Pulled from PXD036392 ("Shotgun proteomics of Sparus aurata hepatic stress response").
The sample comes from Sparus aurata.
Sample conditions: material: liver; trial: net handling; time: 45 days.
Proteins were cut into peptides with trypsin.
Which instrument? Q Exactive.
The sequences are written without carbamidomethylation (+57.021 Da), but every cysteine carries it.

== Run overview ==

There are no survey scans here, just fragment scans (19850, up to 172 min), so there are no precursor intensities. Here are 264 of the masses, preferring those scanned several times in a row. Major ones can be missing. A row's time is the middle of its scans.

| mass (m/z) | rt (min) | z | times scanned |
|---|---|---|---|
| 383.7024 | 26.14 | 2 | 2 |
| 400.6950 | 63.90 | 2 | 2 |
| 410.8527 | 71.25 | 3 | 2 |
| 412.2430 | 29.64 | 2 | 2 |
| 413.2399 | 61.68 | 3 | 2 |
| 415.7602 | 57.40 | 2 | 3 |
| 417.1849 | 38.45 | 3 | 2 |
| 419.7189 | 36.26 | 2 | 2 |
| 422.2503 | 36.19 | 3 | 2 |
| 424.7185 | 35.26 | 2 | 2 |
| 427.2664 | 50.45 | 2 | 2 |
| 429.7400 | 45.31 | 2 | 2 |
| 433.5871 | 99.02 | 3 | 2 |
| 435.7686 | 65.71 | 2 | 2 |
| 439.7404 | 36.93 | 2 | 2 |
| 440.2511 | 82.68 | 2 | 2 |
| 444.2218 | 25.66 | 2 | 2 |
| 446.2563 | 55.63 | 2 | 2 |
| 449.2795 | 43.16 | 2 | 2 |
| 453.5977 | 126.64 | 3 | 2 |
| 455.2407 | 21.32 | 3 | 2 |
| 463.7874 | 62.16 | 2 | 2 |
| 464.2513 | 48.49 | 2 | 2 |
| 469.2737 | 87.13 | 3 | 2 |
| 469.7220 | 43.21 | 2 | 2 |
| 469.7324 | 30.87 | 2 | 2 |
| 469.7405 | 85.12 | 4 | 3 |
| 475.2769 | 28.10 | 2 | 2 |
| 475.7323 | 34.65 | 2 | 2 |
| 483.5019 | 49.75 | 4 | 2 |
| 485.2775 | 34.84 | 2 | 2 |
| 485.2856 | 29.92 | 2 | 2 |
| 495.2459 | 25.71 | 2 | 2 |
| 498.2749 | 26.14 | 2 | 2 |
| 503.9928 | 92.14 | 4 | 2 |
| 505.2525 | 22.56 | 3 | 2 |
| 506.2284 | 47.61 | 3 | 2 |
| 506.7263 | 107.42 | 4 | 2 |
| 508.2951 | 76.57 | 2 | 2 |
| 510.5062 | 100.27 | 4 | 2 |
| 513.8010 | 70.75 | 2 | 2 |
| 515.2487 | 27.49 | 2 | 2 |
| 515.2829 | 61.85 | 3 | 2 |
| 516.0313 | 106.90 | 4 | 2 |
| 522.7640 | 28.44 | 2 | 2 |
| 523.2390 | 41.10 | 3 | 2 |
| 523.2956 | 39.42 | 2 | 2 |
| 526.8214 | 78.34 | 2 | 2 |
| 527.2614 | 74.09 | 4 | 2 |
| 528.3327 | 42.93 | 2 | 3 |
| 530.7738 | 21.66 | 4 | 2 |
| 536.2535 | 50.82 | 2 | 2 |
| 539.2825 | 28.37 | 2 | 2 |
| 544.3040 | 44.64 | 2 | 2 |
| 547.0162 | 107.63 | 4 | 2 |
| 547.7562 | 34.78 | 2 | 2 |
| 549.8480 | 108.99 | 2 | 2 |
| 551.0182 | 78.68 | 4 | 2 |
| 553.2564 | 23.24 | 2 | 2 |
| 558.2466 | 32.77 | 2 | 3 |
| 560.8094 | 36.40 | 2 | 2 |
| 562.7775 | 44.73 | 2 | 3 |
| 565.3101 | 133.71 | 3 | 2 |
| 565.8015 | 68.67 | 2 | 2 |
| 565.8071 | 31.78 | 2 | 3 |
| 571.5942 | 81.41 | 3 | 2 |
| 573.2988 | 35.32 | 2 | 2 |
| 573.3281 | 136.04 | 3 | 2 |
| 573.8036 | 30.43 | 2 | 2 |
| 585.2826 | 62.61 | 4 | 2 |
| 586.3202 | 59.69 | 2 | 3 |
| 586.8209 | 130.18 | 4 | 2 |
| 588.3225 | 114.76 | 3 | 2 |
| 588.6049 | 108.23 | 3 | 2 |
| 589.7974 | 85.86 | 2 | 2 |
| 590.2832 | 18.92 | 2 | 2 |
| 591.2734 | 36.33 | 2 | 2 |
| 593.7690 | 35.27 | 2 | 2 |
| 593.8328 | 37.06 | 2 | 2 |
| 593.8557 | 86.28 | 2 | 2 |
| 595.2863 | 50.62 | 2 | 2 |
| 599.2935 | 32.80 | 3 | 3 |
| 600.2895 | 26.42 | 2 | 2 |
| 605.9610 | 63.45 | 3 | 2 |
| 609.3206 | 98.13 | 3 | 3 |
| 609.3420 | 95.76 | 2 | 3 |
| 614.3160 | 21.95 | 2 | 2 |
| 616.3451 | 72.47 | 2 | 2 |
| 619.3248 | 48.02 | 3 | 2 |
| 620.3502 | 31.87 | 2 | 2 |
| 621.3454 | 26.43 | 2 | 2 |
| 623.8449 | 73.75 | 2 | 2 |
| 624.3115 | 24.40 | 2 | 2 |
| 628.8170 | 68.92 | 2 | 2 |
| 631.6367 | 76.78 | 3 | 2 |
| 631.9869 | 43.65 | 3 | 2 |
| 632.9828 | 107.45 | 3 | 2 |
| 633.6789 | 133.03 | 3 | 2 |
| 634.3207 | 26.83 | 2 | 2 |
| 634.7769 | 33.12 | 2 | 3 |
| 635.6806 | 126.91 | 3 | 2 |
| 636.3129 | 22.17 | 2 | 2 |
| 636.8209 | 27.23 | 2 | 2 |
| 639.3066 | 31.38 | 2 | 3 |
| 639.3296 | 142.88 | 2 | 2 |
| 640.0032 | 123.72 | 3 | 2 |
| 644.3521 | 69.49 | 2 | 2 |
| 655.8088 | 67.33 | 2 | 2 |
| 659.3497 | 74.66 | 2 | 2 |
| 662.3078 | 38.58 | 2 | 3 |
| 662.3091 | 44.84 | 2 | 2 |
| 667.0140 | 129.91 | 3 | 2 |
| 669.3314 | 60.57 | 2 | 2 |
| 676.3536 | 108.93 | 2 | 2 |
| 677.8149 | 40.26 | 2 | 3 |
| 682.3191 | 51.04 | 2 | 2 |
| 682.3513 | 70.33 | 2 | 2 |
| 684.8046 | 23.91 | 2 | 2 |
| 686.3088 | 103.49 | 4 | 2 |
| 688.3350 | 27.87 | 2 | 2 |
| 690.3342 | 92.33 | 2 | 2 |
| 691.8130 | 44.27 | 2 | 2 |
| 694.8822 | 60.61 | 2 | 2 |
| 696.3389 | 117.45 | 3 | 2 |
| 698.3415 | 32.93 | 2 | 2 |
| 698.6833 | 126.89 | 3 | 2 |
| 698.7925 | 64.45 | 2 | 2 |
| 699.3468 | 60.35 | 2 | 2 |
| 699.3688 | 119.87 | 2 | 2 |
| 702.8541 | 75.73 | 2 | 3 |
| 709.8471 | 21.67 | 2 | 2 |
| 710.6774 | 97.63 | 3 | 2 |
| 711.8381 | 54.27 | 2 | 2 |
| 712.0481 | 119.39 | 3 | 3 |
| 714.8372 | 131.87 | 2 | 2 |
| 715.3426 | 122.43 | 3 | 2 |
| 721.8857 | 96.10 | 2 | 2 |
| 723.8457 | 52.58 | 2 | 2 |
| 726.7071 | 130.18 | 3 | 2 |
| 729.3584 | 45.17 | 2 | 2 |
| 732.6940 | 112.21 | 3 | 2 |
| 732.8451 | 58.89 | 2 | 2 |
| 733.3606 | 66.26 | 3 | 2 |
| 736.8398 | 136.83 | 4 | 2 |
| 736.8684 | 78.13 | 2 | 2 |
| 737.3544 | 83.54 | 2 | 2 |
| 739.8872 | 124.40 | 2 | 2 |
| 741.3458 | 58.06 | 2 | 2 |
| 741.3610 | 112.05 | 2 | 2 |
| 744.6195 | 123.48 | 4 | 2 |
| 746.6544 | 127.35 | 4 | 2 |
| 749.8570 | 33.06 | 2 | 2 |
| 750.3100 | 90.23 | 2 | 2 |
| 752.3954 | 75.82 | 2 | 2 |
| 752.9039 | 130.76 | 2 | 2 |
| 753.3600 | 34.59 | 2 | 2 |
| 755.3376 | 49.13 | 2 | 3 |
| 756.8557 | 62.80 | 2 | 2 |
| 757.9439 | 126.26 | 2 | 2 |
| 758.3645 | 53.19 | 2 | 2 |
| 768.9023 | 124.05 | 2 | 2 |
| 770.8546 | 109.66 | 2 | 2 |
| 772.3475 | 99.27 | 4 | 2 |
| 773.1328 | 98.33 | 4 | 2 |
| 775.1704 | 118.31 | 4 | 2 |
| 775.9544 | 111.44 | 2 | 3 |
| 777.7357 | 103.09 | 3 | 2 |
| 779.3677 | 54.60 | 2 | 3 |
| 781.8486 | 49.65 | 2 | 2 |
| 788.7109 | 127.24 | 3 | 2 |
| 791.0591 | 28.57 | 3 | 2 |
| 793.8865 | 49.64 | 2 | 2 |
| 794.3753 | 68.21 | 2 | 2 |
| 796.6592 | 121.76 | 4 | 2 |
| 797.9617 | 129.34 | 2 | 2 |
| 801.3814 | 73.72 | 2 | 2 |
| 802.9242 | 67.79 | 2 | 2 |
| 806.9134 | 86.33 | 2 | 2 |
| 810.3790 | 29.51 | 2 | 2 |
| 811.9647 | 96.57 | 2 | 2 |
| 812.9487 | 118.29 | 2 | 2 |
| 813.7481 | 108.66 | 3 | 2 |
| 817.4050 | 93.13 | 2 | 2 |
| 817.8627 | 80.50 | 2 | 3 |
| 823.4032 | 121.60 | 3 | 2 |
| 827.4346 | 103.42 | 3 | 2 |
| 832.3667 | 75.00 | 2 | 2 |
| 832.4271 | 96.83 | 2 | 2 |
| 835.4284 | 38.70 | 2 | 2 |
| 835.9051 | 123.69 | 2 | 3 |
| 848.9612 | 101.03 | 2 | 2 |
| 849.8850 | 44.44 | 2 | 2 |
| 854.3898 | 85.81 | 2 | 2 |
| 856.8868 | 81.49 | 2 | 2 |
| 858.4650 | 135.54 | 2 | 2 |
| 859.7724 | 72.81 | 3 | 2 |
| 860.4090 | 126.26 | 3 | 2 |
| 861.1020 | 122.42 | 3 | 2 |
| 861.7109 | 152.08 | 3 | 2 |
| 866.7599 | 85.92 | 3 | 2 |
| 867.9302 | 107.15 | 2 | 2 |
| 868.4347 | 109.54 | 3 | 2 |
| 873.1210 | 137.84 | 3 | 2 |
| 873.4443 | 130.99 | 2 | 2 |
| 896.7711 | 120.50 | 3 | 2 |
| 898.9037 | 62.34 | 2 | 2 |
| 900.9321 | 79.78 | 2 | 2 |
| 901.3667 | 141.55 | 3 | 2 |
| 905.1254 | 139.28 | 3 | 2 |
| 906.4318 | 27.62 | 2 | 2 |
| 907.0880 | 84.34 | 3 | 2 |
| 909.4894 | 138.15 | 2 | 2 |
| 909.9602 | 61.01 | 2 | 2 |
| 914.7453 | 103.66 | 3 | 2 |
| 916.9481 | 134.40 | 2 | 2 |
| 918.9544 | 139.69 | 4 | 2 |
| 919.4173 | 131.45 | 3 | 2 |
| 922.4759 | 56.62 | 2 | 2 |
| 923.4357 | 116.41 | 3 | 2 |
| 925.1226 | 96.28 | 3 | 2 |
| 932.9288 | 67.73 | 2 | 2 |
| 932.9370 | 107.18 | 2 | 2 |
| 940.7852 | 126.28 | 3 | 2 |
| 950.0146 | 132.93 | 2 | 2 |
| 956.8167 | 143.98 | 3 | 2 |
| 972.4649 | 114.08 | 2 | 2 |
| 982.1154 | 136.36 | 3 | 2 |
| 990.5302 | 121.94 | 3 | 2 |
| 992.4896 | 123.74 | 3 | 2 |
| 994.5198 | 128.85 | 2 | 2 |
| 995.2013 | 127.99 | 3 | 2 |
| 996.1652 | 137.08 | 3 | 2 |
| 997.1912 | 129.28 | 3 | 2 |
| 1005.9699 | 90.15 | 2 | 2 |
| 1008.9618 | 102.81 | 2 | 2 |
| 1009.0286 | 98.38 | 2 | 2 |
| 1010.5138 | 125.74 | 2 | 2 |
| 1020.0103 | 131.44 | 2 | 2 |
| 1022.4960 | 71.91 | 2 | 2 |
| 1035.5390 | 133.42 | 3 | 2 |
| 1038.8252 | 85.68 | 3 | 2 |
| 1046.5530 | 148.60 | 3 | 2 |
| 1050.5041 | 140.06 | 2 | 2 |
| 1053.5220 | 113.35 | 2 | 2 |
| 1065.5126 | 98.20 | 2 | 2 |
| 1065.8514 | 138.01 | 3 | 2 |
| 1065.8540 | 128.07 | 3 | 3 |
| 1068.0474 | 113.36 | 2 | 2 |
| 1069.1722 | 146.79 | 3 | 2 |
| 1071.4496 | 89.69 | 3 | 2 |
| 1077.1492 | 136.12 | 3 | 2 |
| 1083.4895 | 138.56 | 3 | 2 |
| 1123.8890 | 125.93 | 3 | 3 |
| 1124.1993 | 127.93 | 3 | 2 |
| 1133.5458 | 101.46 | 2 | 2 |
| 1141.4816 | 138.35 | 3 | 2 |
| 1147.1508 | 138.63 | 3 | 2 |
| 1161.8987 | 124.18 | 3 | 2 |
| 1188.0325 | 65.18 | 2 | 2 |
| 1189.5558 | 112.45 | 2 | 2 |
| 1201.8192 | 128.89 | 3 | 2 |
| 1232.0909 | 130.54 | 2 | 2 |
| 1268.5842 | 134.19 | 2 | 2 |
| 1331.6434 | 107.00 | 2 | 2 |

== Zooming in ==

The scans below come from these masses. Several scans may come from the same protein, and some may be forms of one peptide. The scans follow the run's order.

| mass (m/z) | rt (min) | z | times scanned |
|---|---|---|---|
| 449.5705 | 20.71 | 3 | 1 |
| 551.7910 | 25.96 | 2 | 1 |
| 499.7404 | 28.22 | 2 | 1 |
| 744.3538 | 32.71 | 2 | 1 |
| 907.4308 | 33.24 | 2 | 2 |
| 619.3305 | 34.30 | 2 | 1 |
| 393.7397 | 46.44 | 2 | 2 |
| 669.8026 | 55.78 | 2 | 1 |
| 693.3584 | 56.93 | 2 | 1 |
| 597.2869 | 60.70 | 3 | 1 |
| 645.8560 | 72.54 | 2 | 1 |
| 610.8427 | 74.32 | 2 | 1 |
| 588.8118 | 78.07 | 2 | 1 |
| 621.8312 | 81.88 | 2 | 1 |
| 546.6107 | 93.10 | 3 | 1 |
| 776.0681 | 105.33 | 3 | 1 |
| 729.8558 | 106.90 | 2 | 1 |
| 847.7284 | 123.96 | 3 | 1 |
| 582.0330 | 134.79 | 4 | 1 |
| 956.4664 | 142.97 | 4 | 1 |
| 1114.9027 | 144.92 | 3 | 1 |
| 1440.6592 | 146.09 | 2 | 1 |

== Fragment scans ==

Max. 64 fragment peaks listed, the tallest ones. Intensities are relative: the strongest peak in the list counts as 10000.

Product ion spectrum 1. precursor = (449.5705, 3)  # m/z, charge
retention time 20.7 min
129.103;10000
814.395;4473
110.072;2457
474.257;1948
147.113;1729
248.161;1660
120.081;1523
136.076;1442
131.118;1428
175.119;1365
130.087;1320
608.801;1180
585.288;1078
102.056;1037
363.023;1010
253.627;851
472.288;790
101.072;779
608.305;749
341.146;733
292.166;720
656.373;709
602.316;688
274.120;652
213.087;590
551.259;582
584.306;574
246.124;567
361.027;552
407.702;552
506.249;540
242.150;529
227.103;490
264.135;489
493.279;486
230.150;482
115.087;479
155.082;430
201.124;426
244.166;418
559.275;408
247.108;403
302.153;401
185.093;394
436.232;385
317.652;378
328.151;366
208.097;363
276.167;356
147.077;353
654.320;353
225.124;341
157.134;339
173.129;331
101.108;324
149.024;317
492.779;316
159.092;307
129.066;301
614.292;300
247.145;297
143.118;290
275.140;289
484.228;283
Marked peaks: [(147.113, "y1"), (248.161, "y2"), (474.257, "y4"), (602.316, "y5"), (814.395, "y7"), (407.702, "y7²⁺"), (242.150, "b2"), (129.103, "y1-H2O"), (130.087, "y1-NH3"), (230.150, "y2-H2O"), (584.306, "y5-H2O"), (585.288, "y5-NH3"), (608.305, "y10-H2O²⁺"), (608.801, "y10-NH3²⁺"), (225.124, "b2-NH3"), (328.151, "internal-PET"), (341.146, "internal-PDQ"), (101.072, "immonium Q"), (101.108, "immonium K"), (102.056, "immonium E"), (136.076, "immonium Y")]
Candidates:
1. IQYKPDQPETK (very strong)

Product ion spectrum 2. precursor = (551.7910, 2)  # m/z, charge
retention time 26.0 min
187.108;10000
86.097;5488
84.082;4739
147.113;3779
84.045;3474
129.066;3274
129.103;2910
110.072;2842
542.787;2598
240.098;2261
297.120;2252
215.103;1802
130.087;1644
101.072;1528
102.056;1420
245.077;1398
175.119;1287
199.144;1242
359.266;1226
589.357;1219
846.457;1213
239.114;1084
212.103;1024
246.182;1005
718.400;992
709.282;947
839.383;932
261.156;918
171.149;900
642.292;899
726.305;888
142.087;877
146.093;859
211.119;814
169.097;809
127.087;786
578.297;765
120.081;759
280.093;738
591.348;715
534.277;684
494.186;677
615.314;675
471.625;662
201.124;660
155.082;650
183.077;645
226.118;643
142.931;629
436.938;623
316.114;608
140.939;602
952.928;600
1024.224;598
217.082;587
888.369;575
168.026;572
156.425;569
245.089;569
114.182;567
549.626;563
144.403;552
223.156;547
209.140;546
Marked peaks: [(147.113, "y1"), (246.182, "y2"), (359.266, "y3"), (589.357, "y5"), (718.400, "y6"), (846.457, "y8"), (129.103, "y1-H2O"), (130.087, "y1-NH3"), (239.114, "b2-H2O"), (240.098, "b2-NH3"), (297.120, "b3-NH3"), (726.305, "b7-H2O"), (101.072, "a1"), (542.787, "parent-H2O²⁺"), (84.045, "immonium E-H2O"), (84.082, "immonium K-NH3"), (86.097, "immonium L/I"), (102.056, "immonium E")]
Candidates:
1. QQGAETELVK (very strong)

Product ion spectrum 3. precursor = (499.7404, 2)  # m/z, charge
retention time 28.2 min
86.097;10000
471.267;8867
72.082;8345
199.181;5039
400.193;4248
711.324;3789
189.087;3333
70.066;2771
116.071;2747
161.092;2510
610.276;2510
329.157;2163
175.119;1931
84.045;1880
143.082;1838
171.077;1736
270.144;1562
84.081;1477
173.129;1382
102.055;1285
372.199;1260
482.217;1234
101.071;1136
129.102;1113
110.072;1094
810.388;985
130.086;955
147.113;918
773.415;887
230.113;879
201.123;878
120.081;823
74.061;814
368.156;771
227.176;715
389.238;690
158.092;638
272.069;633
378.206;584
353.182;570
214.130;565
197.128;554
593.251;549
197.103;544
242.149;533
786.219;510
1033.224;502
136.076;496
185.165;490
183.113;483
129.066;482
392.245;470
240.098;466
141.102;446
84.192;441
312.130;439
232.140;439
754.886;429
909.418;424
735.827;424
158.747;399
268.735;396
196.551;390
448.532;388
Marked peaks: [(175.119, "y1"), (482.217, "y3"), (610.276, "y4"), (711.324, "y5"), (810.388, "y6"), (189.087, "b2"), (158.092, "y1-NH3"), (593.251, "y4-NH3"), (171.077, "b2-H2O"), (270.144, "b3-H2O"), (161.092, "a2"), (72.082, "immonium V"), (74.061, "immonium T"), (84.045, "immonium Q-NH3"), (101.071, "immonium Q"), (120.081, "immonium F")]
Candidates:
1. STVTQCFR (very strong)

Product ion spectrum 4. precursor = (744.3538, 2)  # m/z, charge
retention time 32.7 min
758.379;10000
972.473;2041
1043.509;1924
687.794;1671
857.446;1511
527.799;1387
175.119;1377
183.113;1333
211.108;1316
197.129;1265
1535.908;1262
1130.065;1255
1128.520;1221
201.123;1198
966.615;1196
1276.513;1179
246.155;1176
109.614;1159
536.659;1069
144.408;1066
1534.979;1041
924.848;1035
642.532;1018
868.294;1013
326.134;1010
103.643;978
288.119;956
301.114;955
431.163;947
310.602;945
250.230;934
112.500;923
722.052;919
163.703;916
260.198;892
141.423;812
Marked peaks: [(175.119, "y1"), (246.155, "y2"), (758.379, "y7"), (857.446, "y8"), (972.473, "y9"), (1043.509, "y10"), (211.108, "b2-H2O"), (326.134, "b3-H2O"), (201.123, "a2"), (197.129, "internal-VP"), (288.119, "internal-DTA")]
Candidates:
1. EVDTADVPANTEAR (strong)

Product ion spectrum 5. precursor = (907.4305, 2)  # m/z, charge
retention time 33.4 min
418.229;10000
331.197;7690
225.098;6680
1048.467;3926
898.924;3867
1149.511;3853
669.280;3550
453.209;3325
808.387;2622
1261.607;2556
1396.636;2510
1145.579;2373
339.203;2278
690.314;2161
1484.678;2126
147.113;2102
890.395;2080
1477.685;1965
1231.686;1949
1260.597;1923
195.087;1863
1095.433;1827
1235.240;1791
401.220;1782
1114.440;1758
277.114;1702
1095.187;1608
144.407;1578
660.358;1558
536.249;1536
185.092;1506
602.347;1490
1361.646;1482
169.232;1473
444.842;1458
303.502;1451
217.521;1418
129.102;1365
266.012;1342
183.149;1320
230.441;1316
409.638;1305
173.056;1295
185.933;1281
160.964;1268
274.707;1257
Marked peaks: [(147.113, "y1"), (331.197, "y3"), (418.229, "y4"), (602.347, "y6"), (1145.579, "y12"), (1260.597, "y13"), (1361.646, "y14"), (225.098, "b2"), (453.209, "b4"), (669.280, "b6"), (1396.636, "b14"), (129.102, "y1-H2O"), (536.249, "b5-H2O"), (1095.433, "b11-H2O"), (690.314, "b14-NH3²⁺"), (898.924, "parent-NH3²⁺"), (185.092, "internal-SP"), (1261.607, "y13+i")]
Candidates:
1. HSLDTN[Deamidated]NEGGSVAISPSK (strong)

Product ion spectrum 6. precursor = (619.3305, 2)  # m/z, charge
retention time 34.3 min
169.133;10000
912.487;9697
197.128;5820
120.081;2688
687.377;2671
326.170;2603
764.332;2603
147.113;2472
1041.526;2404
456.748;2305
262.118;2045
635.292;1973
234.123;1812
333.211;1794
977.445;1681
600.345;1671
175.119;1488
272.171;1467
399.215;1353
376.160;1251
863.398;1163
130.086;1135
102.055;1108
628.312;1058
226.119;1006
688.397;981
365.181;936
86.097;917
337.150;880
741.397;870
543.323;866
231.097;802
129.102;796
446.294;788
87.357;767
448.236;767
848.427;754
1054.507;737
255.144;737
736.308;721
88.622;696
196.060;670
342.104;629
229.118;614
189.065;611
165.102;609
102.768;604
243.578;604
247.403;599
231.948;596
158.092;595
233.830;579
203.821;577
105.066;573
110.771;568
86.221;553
Marked peaks: [(175.119, "y1"), (272.171, "y2"), (543.323, "y5"), (600.345, "y6"), (687.377, "y7"), (912.487, "y9"), (456.748, "y9²⁺"), (1041.526, "y10"), (197.128, "b2"), (326.170, "b3"), (158.092, "y1-NH3"), (255.144, "y2-NH3"), (399.215, "y8-H2O²⁺"), (448.236, "y9-NH3²⁺"), (169.133, "a2"), (226.119, "internal-PQ"), (229.118, "internal-VE"), (86.097, "immonium L/I"), (102.055, "immonium E")]
Candidates:
1. PVEPQSGTGLPR (very strong)

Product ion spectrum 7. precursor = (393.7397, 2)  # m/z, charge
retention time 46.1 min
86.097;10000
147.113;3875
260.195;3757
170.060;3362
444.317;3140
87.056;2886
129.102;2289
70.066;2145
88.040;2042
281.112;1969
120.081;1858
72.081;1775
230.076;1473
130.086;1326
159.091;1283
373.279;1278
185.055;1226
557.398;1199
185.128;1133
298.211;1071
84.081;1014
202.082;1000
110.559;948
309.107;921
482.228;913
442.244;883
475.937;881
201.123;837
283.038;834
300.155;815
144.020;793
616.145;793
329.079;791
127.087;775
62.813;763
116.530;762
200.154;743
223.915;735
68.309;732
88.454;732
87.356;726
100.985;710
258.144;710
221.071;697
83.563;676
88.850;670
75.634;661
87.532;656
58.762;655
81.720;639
Marked peaks: [(147.113, "y1"), (260.195, "y2"), (373.279, "y3"), (444.317, "y4"), (557.398, "y5"), (230.076, "b2"), (129.102, "y1-H2O"), (130.086, "y1-NH3"), (87.056, "a1"), (202.082, "a2"), (185.128, "internal-IA"), (298.211, "internal-IAL"), (300.155, "internal-DIA"), (84.081, "immonium K-NH3"), (86.097, "immonium L/I"), (88.040, "immonium D")]
Candidates:
1. NDIALIK (weak)
2. NDIALLK (very weak)

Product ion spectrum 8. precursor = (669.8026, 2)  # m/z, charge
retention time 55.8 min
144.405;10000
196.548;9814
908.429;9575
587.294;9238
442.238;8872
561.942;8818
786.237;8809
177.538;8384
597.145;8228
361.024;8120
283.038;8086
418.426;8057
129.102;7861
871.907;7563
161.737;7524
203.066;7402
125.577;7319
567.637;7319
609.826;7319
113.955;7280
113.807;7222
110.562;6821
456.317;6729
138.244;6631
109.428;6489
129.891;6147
Marked peaks: [(587.294, "y5"), (908.429, "y8"), (203.066, "b2"), (129.102, "y1-H2O")]
Candidates:
1. DSLDSSFTHAMK (strong)

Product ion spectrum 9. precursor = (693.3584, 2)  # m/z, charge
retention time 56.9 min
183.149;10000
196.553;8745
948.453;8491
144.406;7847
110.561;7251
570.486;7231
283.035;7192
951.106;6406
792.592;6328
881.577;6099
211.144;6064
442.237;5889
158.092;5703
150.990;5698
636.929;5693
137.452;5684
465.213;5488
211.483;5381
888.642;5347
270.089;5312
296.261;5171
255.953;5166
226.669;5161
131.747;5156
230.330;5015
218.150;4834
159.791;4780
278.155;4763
Marked peaks: [(278.155, "y2"), (948.453, "y9"), (211.144, "b2"), (183.149, "a2")]
Candidates:
1. LPINTNGTAEPMK (strong)

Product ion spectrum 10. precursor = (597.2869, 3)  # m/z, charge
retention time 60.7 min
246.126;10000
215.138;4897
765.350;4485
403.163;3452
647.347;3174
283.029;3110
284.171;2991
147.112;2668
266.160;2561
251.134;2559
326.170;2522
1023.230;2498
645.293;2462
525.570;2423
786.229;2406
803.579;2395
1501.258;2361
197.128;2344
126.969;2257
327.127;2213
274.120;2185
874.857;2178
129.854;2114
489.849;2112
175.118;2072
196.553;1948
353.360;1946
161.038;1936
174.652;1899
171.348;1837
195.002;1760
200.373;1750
Marked peaks: [(147.112, "y1"), (284.171, "y2"), (647.347, "y5"), (274.120, "b2"), (403.163, "b3"), (645.293, "b5"), (266.160, "y2-H2O"), (246.126, "a2"), (327.127, "internal-PDN")]
Candidates:
1. CIELEPDNATTYVHK (strong)

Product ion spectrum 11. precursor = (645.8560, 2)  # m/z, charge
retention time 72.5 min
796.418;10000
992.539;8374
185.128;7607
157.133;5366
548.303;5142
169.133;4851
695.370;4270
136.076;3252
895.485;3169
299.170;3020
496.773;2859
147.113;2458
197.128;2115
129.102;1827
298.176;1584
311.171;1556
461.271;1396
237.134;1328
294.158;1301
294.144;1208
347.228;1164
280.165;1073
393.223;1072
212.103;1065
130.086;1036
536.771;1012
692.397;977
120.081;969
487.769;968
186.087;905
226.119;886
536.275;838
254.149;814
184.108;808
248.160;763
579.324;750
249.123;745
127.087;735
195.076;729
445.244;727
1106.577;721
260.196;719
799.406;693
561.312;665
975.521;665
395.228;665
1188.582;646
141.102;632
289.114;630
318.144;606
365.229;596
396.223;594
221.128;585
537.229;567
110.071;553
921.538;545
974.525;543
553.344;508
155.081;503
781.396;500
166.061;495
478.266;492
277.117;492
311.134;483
Marked peaks: [(147.113, "y1"), (260.196, "y2"), (347.228, "y3"), (461.271, "y4"), (548.303, "y5"), (695.370, "y6"), (796.418, "y7"), (895.485, "y8"), (992.539, "y9"), (496.773, "y9²⁺"), (1106.577, "y10"), (185.128, "b2"), (299.170, "b3"), (396.223, "b4"), (129.102, "y1-H2O"), (130.086, "y1-NH3"), (974.525, "y9-H2O"), (487.769, "y9-H2O²⁺"), (478.266, "b5-NH3"), (157.133, "a2"), (169.133, "internal-PV-CO"), (184.108, "internal-NP-CO"), (186.087, "internal-AN"), (197.128, "internal-PV"), (212.103, "internal-NP"), (221.128, "internal-TF-CO"), (249.123, "internal-TF"), (280.165, "internal-PVT-H2O"), (289.114, "internal-SNS"), (298.176, "internal-PVT"), (311.171, "internal-NPV"), (445.244, "internal-PVTF"), (120.081, "immonium F"), (975.521, "y9-H2O+i")]
Candidates:
1. LANPVTFSNSIK (very strong)
Probably co-isolated: VHGVVSYGPAGMCNQVTKPTVFTK (4+), giving b2 237.134, y2 248.160, b4 393.223, y3 395.228, b6 579.324, y6 692.397, b8 799.406, y8 921.538

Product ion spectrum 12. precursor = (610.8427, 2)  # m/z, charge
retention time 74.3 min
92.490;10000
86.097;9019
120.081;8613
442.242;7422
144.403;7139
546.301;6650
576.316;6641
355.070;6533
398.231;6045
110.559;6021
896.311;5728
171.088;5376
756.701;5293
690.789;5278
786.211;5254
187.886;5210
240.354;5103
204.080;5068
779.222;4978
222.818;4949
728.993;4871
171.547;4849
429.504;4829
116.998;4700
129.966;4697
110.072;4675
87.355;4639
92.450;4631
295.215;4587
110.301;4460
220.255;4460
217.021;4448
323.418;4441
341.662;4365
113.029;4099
Marked peaks: [(576.316, "y5"), (546.301, "b5")]
Candidates:
1. VVM[Oxidation]VTVSSARR (weak)

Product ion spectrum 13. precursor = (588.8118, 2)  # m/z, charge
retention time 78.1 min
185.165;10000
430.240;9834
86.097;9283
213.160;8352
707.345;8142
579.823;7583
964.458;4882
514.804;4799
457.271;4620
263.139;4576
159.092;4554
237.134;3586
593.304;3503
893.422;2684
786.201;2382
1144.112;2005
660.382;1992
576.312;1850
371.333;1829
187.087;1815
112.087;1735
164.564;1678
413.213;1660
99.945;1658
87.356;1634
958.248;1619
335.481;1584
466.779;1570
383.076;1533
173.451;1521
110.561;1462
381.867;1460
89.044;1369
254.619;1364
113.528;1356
Marked peaks: [(430.240, "y4"), (593.304, "y5"), (707.345, "y6"), (893.422, "y7"), (964.458, "y8"), (213.160, "b2"), (413.213, "y4-NH3"), (185.165, "a2"), (86.097, "immonium L/I"), (112.087, "immonium R-NH3"), (159.092, "immonium W")]
Candidates:
1. VLAWNYPTGR (very strong)

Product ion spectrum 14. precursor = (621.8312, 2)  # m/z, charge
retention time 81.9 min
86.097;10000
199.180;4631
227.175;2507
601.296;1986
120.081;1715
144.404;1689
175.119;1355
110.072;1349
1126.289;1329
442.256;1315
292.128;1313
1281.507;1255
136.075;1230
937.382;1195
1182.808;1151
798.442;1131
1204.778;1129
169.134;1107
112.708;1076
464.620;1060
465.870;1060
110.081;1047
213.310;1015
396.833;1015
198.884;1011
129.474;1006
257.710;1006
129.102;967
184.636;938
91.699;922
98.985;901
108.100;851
Marked peaks: none made
Candidates: not identified

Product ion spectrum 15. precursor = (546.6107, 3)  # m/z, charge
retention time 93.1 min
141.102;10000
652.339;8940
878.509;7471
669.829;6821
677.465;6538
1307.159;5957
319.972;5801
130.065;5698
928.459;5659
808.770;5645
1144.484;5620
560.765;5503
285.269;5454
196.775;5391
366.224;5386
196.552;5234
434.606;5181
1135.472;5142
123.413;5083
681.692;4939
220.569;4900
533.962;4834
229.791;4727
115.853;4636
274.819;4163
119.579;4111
Marked peaks: [(652.339, "y5"), (878.509, "y7"), (669.829, "y11²⁺")]
Candidates:
1. IWDSEELLEGYKR (strong)

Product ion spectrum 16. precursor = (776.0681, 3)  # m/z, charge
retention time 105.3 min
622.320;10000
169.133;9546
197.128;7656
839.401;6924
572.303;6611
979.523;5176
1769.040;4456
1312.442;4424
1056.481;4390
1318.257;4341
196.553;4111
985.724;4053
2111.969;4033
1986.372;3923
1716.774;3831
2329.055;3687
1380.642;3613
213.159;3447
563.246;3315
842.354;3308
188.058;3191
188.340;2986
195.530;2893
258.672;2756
Marked peaks: [(622.320, "y5"), (1380.642, "y12"), (839.401, "y15²⁺")]
Candidates:
1. EPIPVLPTVHYNMGGVPTNYK (weak)

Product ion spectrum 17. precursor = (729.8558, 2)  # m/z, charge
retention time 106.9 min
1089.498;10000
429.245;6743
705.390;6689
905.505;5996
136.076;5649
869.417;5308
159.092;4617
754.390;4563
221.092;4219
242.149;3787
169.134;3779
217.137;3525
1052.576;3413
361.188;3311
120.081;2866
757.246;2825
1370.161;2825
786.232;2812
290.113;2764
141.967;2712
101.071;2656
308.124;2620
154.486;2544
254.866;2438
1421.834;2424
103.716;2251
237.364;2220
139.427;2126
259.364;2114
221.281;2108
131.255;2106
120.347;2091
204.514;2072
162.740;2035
Marked peaks: [(754.390, "y6"), (869.417, "y7"), (1089.498, "y9"), (242.149, "b3"), (101.071, "a2"), (120.081, "immonium F"), (136.076, "immonium Y")]
Candidates:
1. GALQGYDMSTFIR (strong)
Probably co-isolated: YGSVFTVYLGPQK (2+), giving b2 221.092, b3 308.124, y4 429.245, y6 705.390, y8 905.505, y9 1052.576

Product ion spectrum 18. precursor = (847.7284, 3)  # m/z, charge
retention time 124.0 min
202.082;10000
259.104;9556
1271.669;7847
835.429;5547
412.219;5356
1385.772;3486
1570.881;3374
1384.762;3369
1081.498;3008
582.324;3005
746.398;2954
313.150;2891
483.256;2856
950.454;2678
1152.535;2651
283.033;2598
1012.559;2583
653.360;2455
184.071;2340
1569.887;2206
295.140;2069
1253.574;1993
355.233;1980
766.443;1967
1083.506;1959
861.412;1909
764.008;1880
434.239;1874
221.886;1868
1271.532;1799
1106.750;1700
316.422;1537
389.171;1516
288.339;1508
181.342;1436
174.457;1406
Marked peaks: [(835.429, "y7"), (950.454, "y8"), (1081.498, "y9"), (1152.535, "y10"), (1253.574, "y11")]
Candidates:
1. QAYTGNNPSQVQTAMDGFEDVIR (weak)
Probably co-isolated: NSGMPSGAVAVAILPVTLDTPMNRK (3+), giving b2 202.082, b3 259.104, y6 746.398, y11 1271.669, y12 1384.762

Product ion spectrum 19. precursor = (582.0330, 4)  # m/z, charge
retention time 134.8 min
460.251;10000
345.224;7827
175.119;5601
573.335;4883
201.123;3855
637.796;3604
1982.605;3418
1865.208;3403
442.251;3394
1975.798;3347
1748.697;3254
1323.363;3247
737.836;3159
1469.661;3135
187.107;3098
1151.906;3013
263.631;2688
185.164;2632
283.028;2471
Marked peaks: [(175.119, "y1"), (345.224, "y3"), (460.251, "y4"), (573.335, "y5"), (637.796, "b11²⁺"), (737.836, "b13²⁺"), (201.123, "a2")]
Candidates:
1. LDNCHSTPLHVAEFMLDVAR (strong)

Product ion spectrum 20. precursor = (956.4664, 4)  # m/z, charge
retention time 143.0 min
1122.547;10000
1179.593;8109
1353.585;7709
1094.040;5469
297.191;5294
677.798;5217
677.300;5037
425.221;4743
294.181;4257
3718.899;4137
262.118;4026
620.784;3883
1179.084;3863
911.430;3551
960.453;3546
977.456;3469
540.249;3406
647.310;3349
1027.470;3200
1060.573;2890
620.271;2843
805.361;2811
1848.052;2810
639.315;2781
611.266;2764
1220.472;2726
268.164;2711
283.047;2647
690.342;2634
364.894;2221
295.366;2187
Marked peaks: [(294.181, "y2"), (425.221, "y3"), (540.249, "y4"), (639.315, "y5"), (960.453, "y16²⁺"), (1094.040, "y19²⁺"), (1122.547, "y20²⁺"), (1179.084, "y21²⁺"), (805.361, "b7"), (620.271, "b11²⁺"), (1353.585, "b12"), (677.300, "b12²⁺"), (262.118, "y4-NH3²⁺"), (611.266, "b11-H2O²⁺"), (268.164, "internal-IGP"), (690.342, "internal-PNPMHI"), (677.798, "b12²⁺+i"), (1179.593, "y21²⁺+i")]
Candidates:
1. DPNPMHIDATFNIIGPGLVLSNPDRPCNQVDMFK (strong)

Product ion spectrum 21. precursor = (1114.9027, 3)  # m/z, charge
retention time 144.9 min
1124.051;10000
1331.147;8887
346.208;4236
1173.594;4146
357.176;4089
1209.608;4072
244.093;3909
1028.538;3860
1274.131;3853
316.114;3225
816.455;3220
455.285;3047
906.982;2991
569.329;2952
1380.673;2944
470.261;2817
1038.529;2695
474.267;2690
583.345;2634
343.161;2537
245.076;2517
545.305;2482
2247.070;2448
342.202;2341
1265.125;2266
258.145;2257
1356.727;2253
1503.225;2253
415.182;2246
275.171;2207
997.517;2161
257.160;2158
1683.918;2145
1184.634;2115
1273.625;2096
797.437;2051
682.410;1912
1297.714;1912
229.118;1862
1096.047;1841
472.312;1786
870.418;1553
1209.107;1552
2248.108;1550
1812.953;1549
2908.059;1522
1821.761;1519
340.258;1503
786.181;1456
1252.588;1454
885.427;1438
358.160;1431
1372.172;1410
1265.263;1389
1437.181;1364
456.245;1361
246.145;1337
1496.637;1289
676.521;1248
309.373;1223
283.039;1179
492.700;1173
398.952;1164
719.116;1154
Marked peaks: [(275.171, "y2"), (346.208, "y3"), (474.267, "y4"), (545.305, "y5"), (816.455, "y8"), (1028.538, "y10"), (1184.634, "y11"), (1297.714, "y12"), (1683.918, "y15"), (1812.953, "y16"), (906.982, "y16²⁺"), (2247.070, "y20"), (1124.051, "y20²⁺"), (1173.594, "y21²⁺"), (1209.107, "y22²⁺"), (1273.625, "y23²⁺"), (1331.147, "y24²⁺"), (1380.673, "y25²⁺"), (340.258, "b3"), (455.285, "b4"), (583.345, "b5"), (682.410, "b6"), (797.437, "b7"), (997.517, "b9"), (257.160, "y2-H2O"), (258.145, "y2-NH3"), (1265.125, "y23-NH3²⁺"), (1372.172, "y25-NH3²⁺"), (229.118, "internal-LD"), (244.093, "internal-DQ"), (245.076, "internal-DE"), (316.114, "internal-DEA"), (342.202, "internal-LLD"), (343.161, "internal-DQV"), (357.176, "internal-LDQ"), (415.182, "internal-VDEA"), (456.245, "internal-LDQV"), (470.261, "internal-LLDQ"), (1209.608, "y22²⁺+i"), (1274.131, "y23²⁺+i")]
Candidates:
1. ILLDQVDEAVGDFDECILLRPDSALAQAQK (very strong)

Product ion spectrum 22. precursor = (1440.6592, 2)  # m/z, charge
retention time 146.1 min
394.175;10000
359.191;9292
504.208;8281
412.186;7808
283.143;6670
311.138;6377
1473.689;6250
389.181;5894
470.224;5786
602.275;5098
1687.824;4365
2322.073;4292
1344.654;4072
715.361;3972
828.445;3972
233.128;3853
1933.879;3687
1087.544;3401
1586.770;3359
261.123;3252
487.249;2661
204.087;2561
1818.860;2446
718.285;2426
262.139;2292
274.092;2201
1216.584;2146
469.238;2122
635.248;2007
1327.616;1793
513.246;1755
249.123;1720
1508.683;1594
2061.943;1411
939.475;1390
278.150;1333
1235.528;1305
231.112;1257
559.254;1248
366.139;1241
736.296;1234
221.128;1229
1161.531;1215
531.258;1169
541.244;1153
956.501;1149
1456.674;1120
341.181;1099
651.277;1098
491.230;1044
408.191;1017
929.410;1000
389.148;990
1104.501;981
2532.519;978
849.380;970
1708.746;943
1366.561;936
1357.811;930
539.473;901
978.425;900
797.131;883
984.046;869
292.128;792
Marked peaks: [(262.139, "y2"), (359.191, "y3"), (487.249, "y4"), (602.275, "y5"), (715.361, "y6"), (828.445, "y7"), (956.501, "y8"), (1087.544, "y9"), (1216.584, "y10"), (1344.654, "y11"), (1473.689, "y12"), (1586.770, "y13"), (1687.824, "y14"), (1818.860, "y15"), (1933.879, "y16"), (2061.943, "y17"), (2322.073, "y19"), (1161.531, "y19²⁺"), (311.138, "b2"), (412.186, "b3"), (559.254, "b4"), (341.181, "y3-H2O"), (469.238, "y4-H2O"), (470.224, "y4-NH3"), (939.475, "y8-NH3"), (1327.616, "y11-NH3"), (1104.501, "y18-NH3²⁺"), (394.175, "b3-H2O"), (541.244, "b4-H2O"), (929.410, "b7-H2O"), (283.143, "a2"), (531.258, "a4"), (221.128, "internal-FT-CO"), (231.112, "internal-FT-H2O"), (233.128, "internal-PY-CO"), (249.123, "internal-FT"), (261.123, "internal-PY"), (292.128, "internal-YQ"), (389.148, "internal-QEM"), (389.181, "internal-PYQ"), (408.191, "internal-FPY"), (504.208, "internal-PYQD"), (635.248, "internal-PYQDM"), (736.296, "internal-PYQDMT")]
Candidates:
1. YFTFPYQDMTLEQEMQLLDQPDK (very strong)

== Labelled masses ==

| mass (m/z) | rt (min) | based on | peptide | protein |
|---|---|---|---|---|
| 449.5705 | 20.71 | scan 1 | IQYKPDQPETK | FUBP1 |
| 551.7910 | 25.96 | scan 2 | QQGAETELVK | NOP2 |
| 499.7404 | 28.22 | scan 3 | STVTQCFR | NARS1 |
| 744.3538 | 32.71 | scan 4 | EVDTADVPANTEAR | SLK |
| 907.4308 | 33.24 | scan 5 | HSLDTN[Deamidated]NEGGSVAISPSK | pancreatic elastase II (A0A671X997) |
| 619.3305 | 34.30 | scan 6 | PVEPQSGTGLPR | TOMM70 |
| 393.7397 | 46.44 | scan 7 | NDIALIK (I or L uncertain) | pancreatic elastase II (A0A671X997) |
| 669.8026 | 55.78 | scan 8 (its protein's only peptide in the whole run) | DSLDSSFTHAMK | KHDRBS1 (rests on one peptide) |
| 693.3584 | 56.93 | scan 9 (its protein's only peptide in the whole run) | LPINTNGTAEPMK | Complement component c3a, duplicate 5 (A0A671XMM3) (rests on one peptide) |
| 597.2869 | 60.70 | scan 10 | CIELEPDNATTYVHK | TOMM70 |
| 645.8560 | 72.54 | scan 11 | LANPVTFSNSIK | pancreatic elastase II (A0A671X997) |
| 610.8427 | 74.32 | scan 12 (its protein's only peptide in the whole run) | VVM[Oxidation]VTVSSARR (uncertain) | ADGRD2, if the peptide is right (rests on one peptide) |
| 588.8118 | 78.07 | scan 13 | VLAWNYPTGR | AGL |
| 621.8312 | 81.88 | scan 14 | unlabelled | - |
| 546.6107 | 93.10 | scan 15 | IWDSEELLEGYKR | NARS1 |
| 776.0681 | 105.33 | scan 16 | EPIPVLPTVHYNMGGVPTNYK (uncertain) | SDHA, if the peptide is right |
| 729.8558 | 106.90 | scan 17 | GALQGYDMSTFIR | si:ch211-200p22.4 |
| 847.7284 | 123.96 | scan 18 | QAYTGNNPSQVQTAMDGFEDVIR (uncertain) | TOMM70, if the peptide is right |
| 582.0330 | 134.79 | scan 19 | LDNCHSTPLHVAEFMLDVAR | a variant or close relative of AGL |
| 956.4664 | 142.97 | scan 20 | DPNPMHIDATFNIIGPGLVLSNPDRPCNQVDMFK | GATM |
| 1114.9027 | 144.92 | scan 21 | ILLDQVDEAVGDFDECILLRPDSALAQAQK | TOMM70 |
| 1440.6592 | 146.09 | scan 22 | YFTFPYQDMTLEQEMQLLDQPDK | AGL |

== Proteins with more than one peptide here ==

- Scans 3 and 15: 2 peptides of Asparagine--tRNA ligase, cytoplasmic (NARS1, A0A671V3Q9). These scans cover residues 261-268 and 490-502 of its 559 residues.
- Scans 5, 7 and 11: 3 peptides of pancreatic elastase II (LOC115584397, A0A671X997). These scans cover residues 88-105 and 119-137 of its 268 residues.
- Scans 6, 10 and 21: 3 peptides of Mitochondrial import receptor subunit TOM70 (TOMM70, A0A671WCC5). These scans cover residues 7-18, 383-412 and 473-487 of its 579 residues. Scan 18 may belong here too.
- Scans 13, 19 and 22: 3 peptides of Glycogen debranching enzyme (AGL, A0A671UB96) or of its close relatives.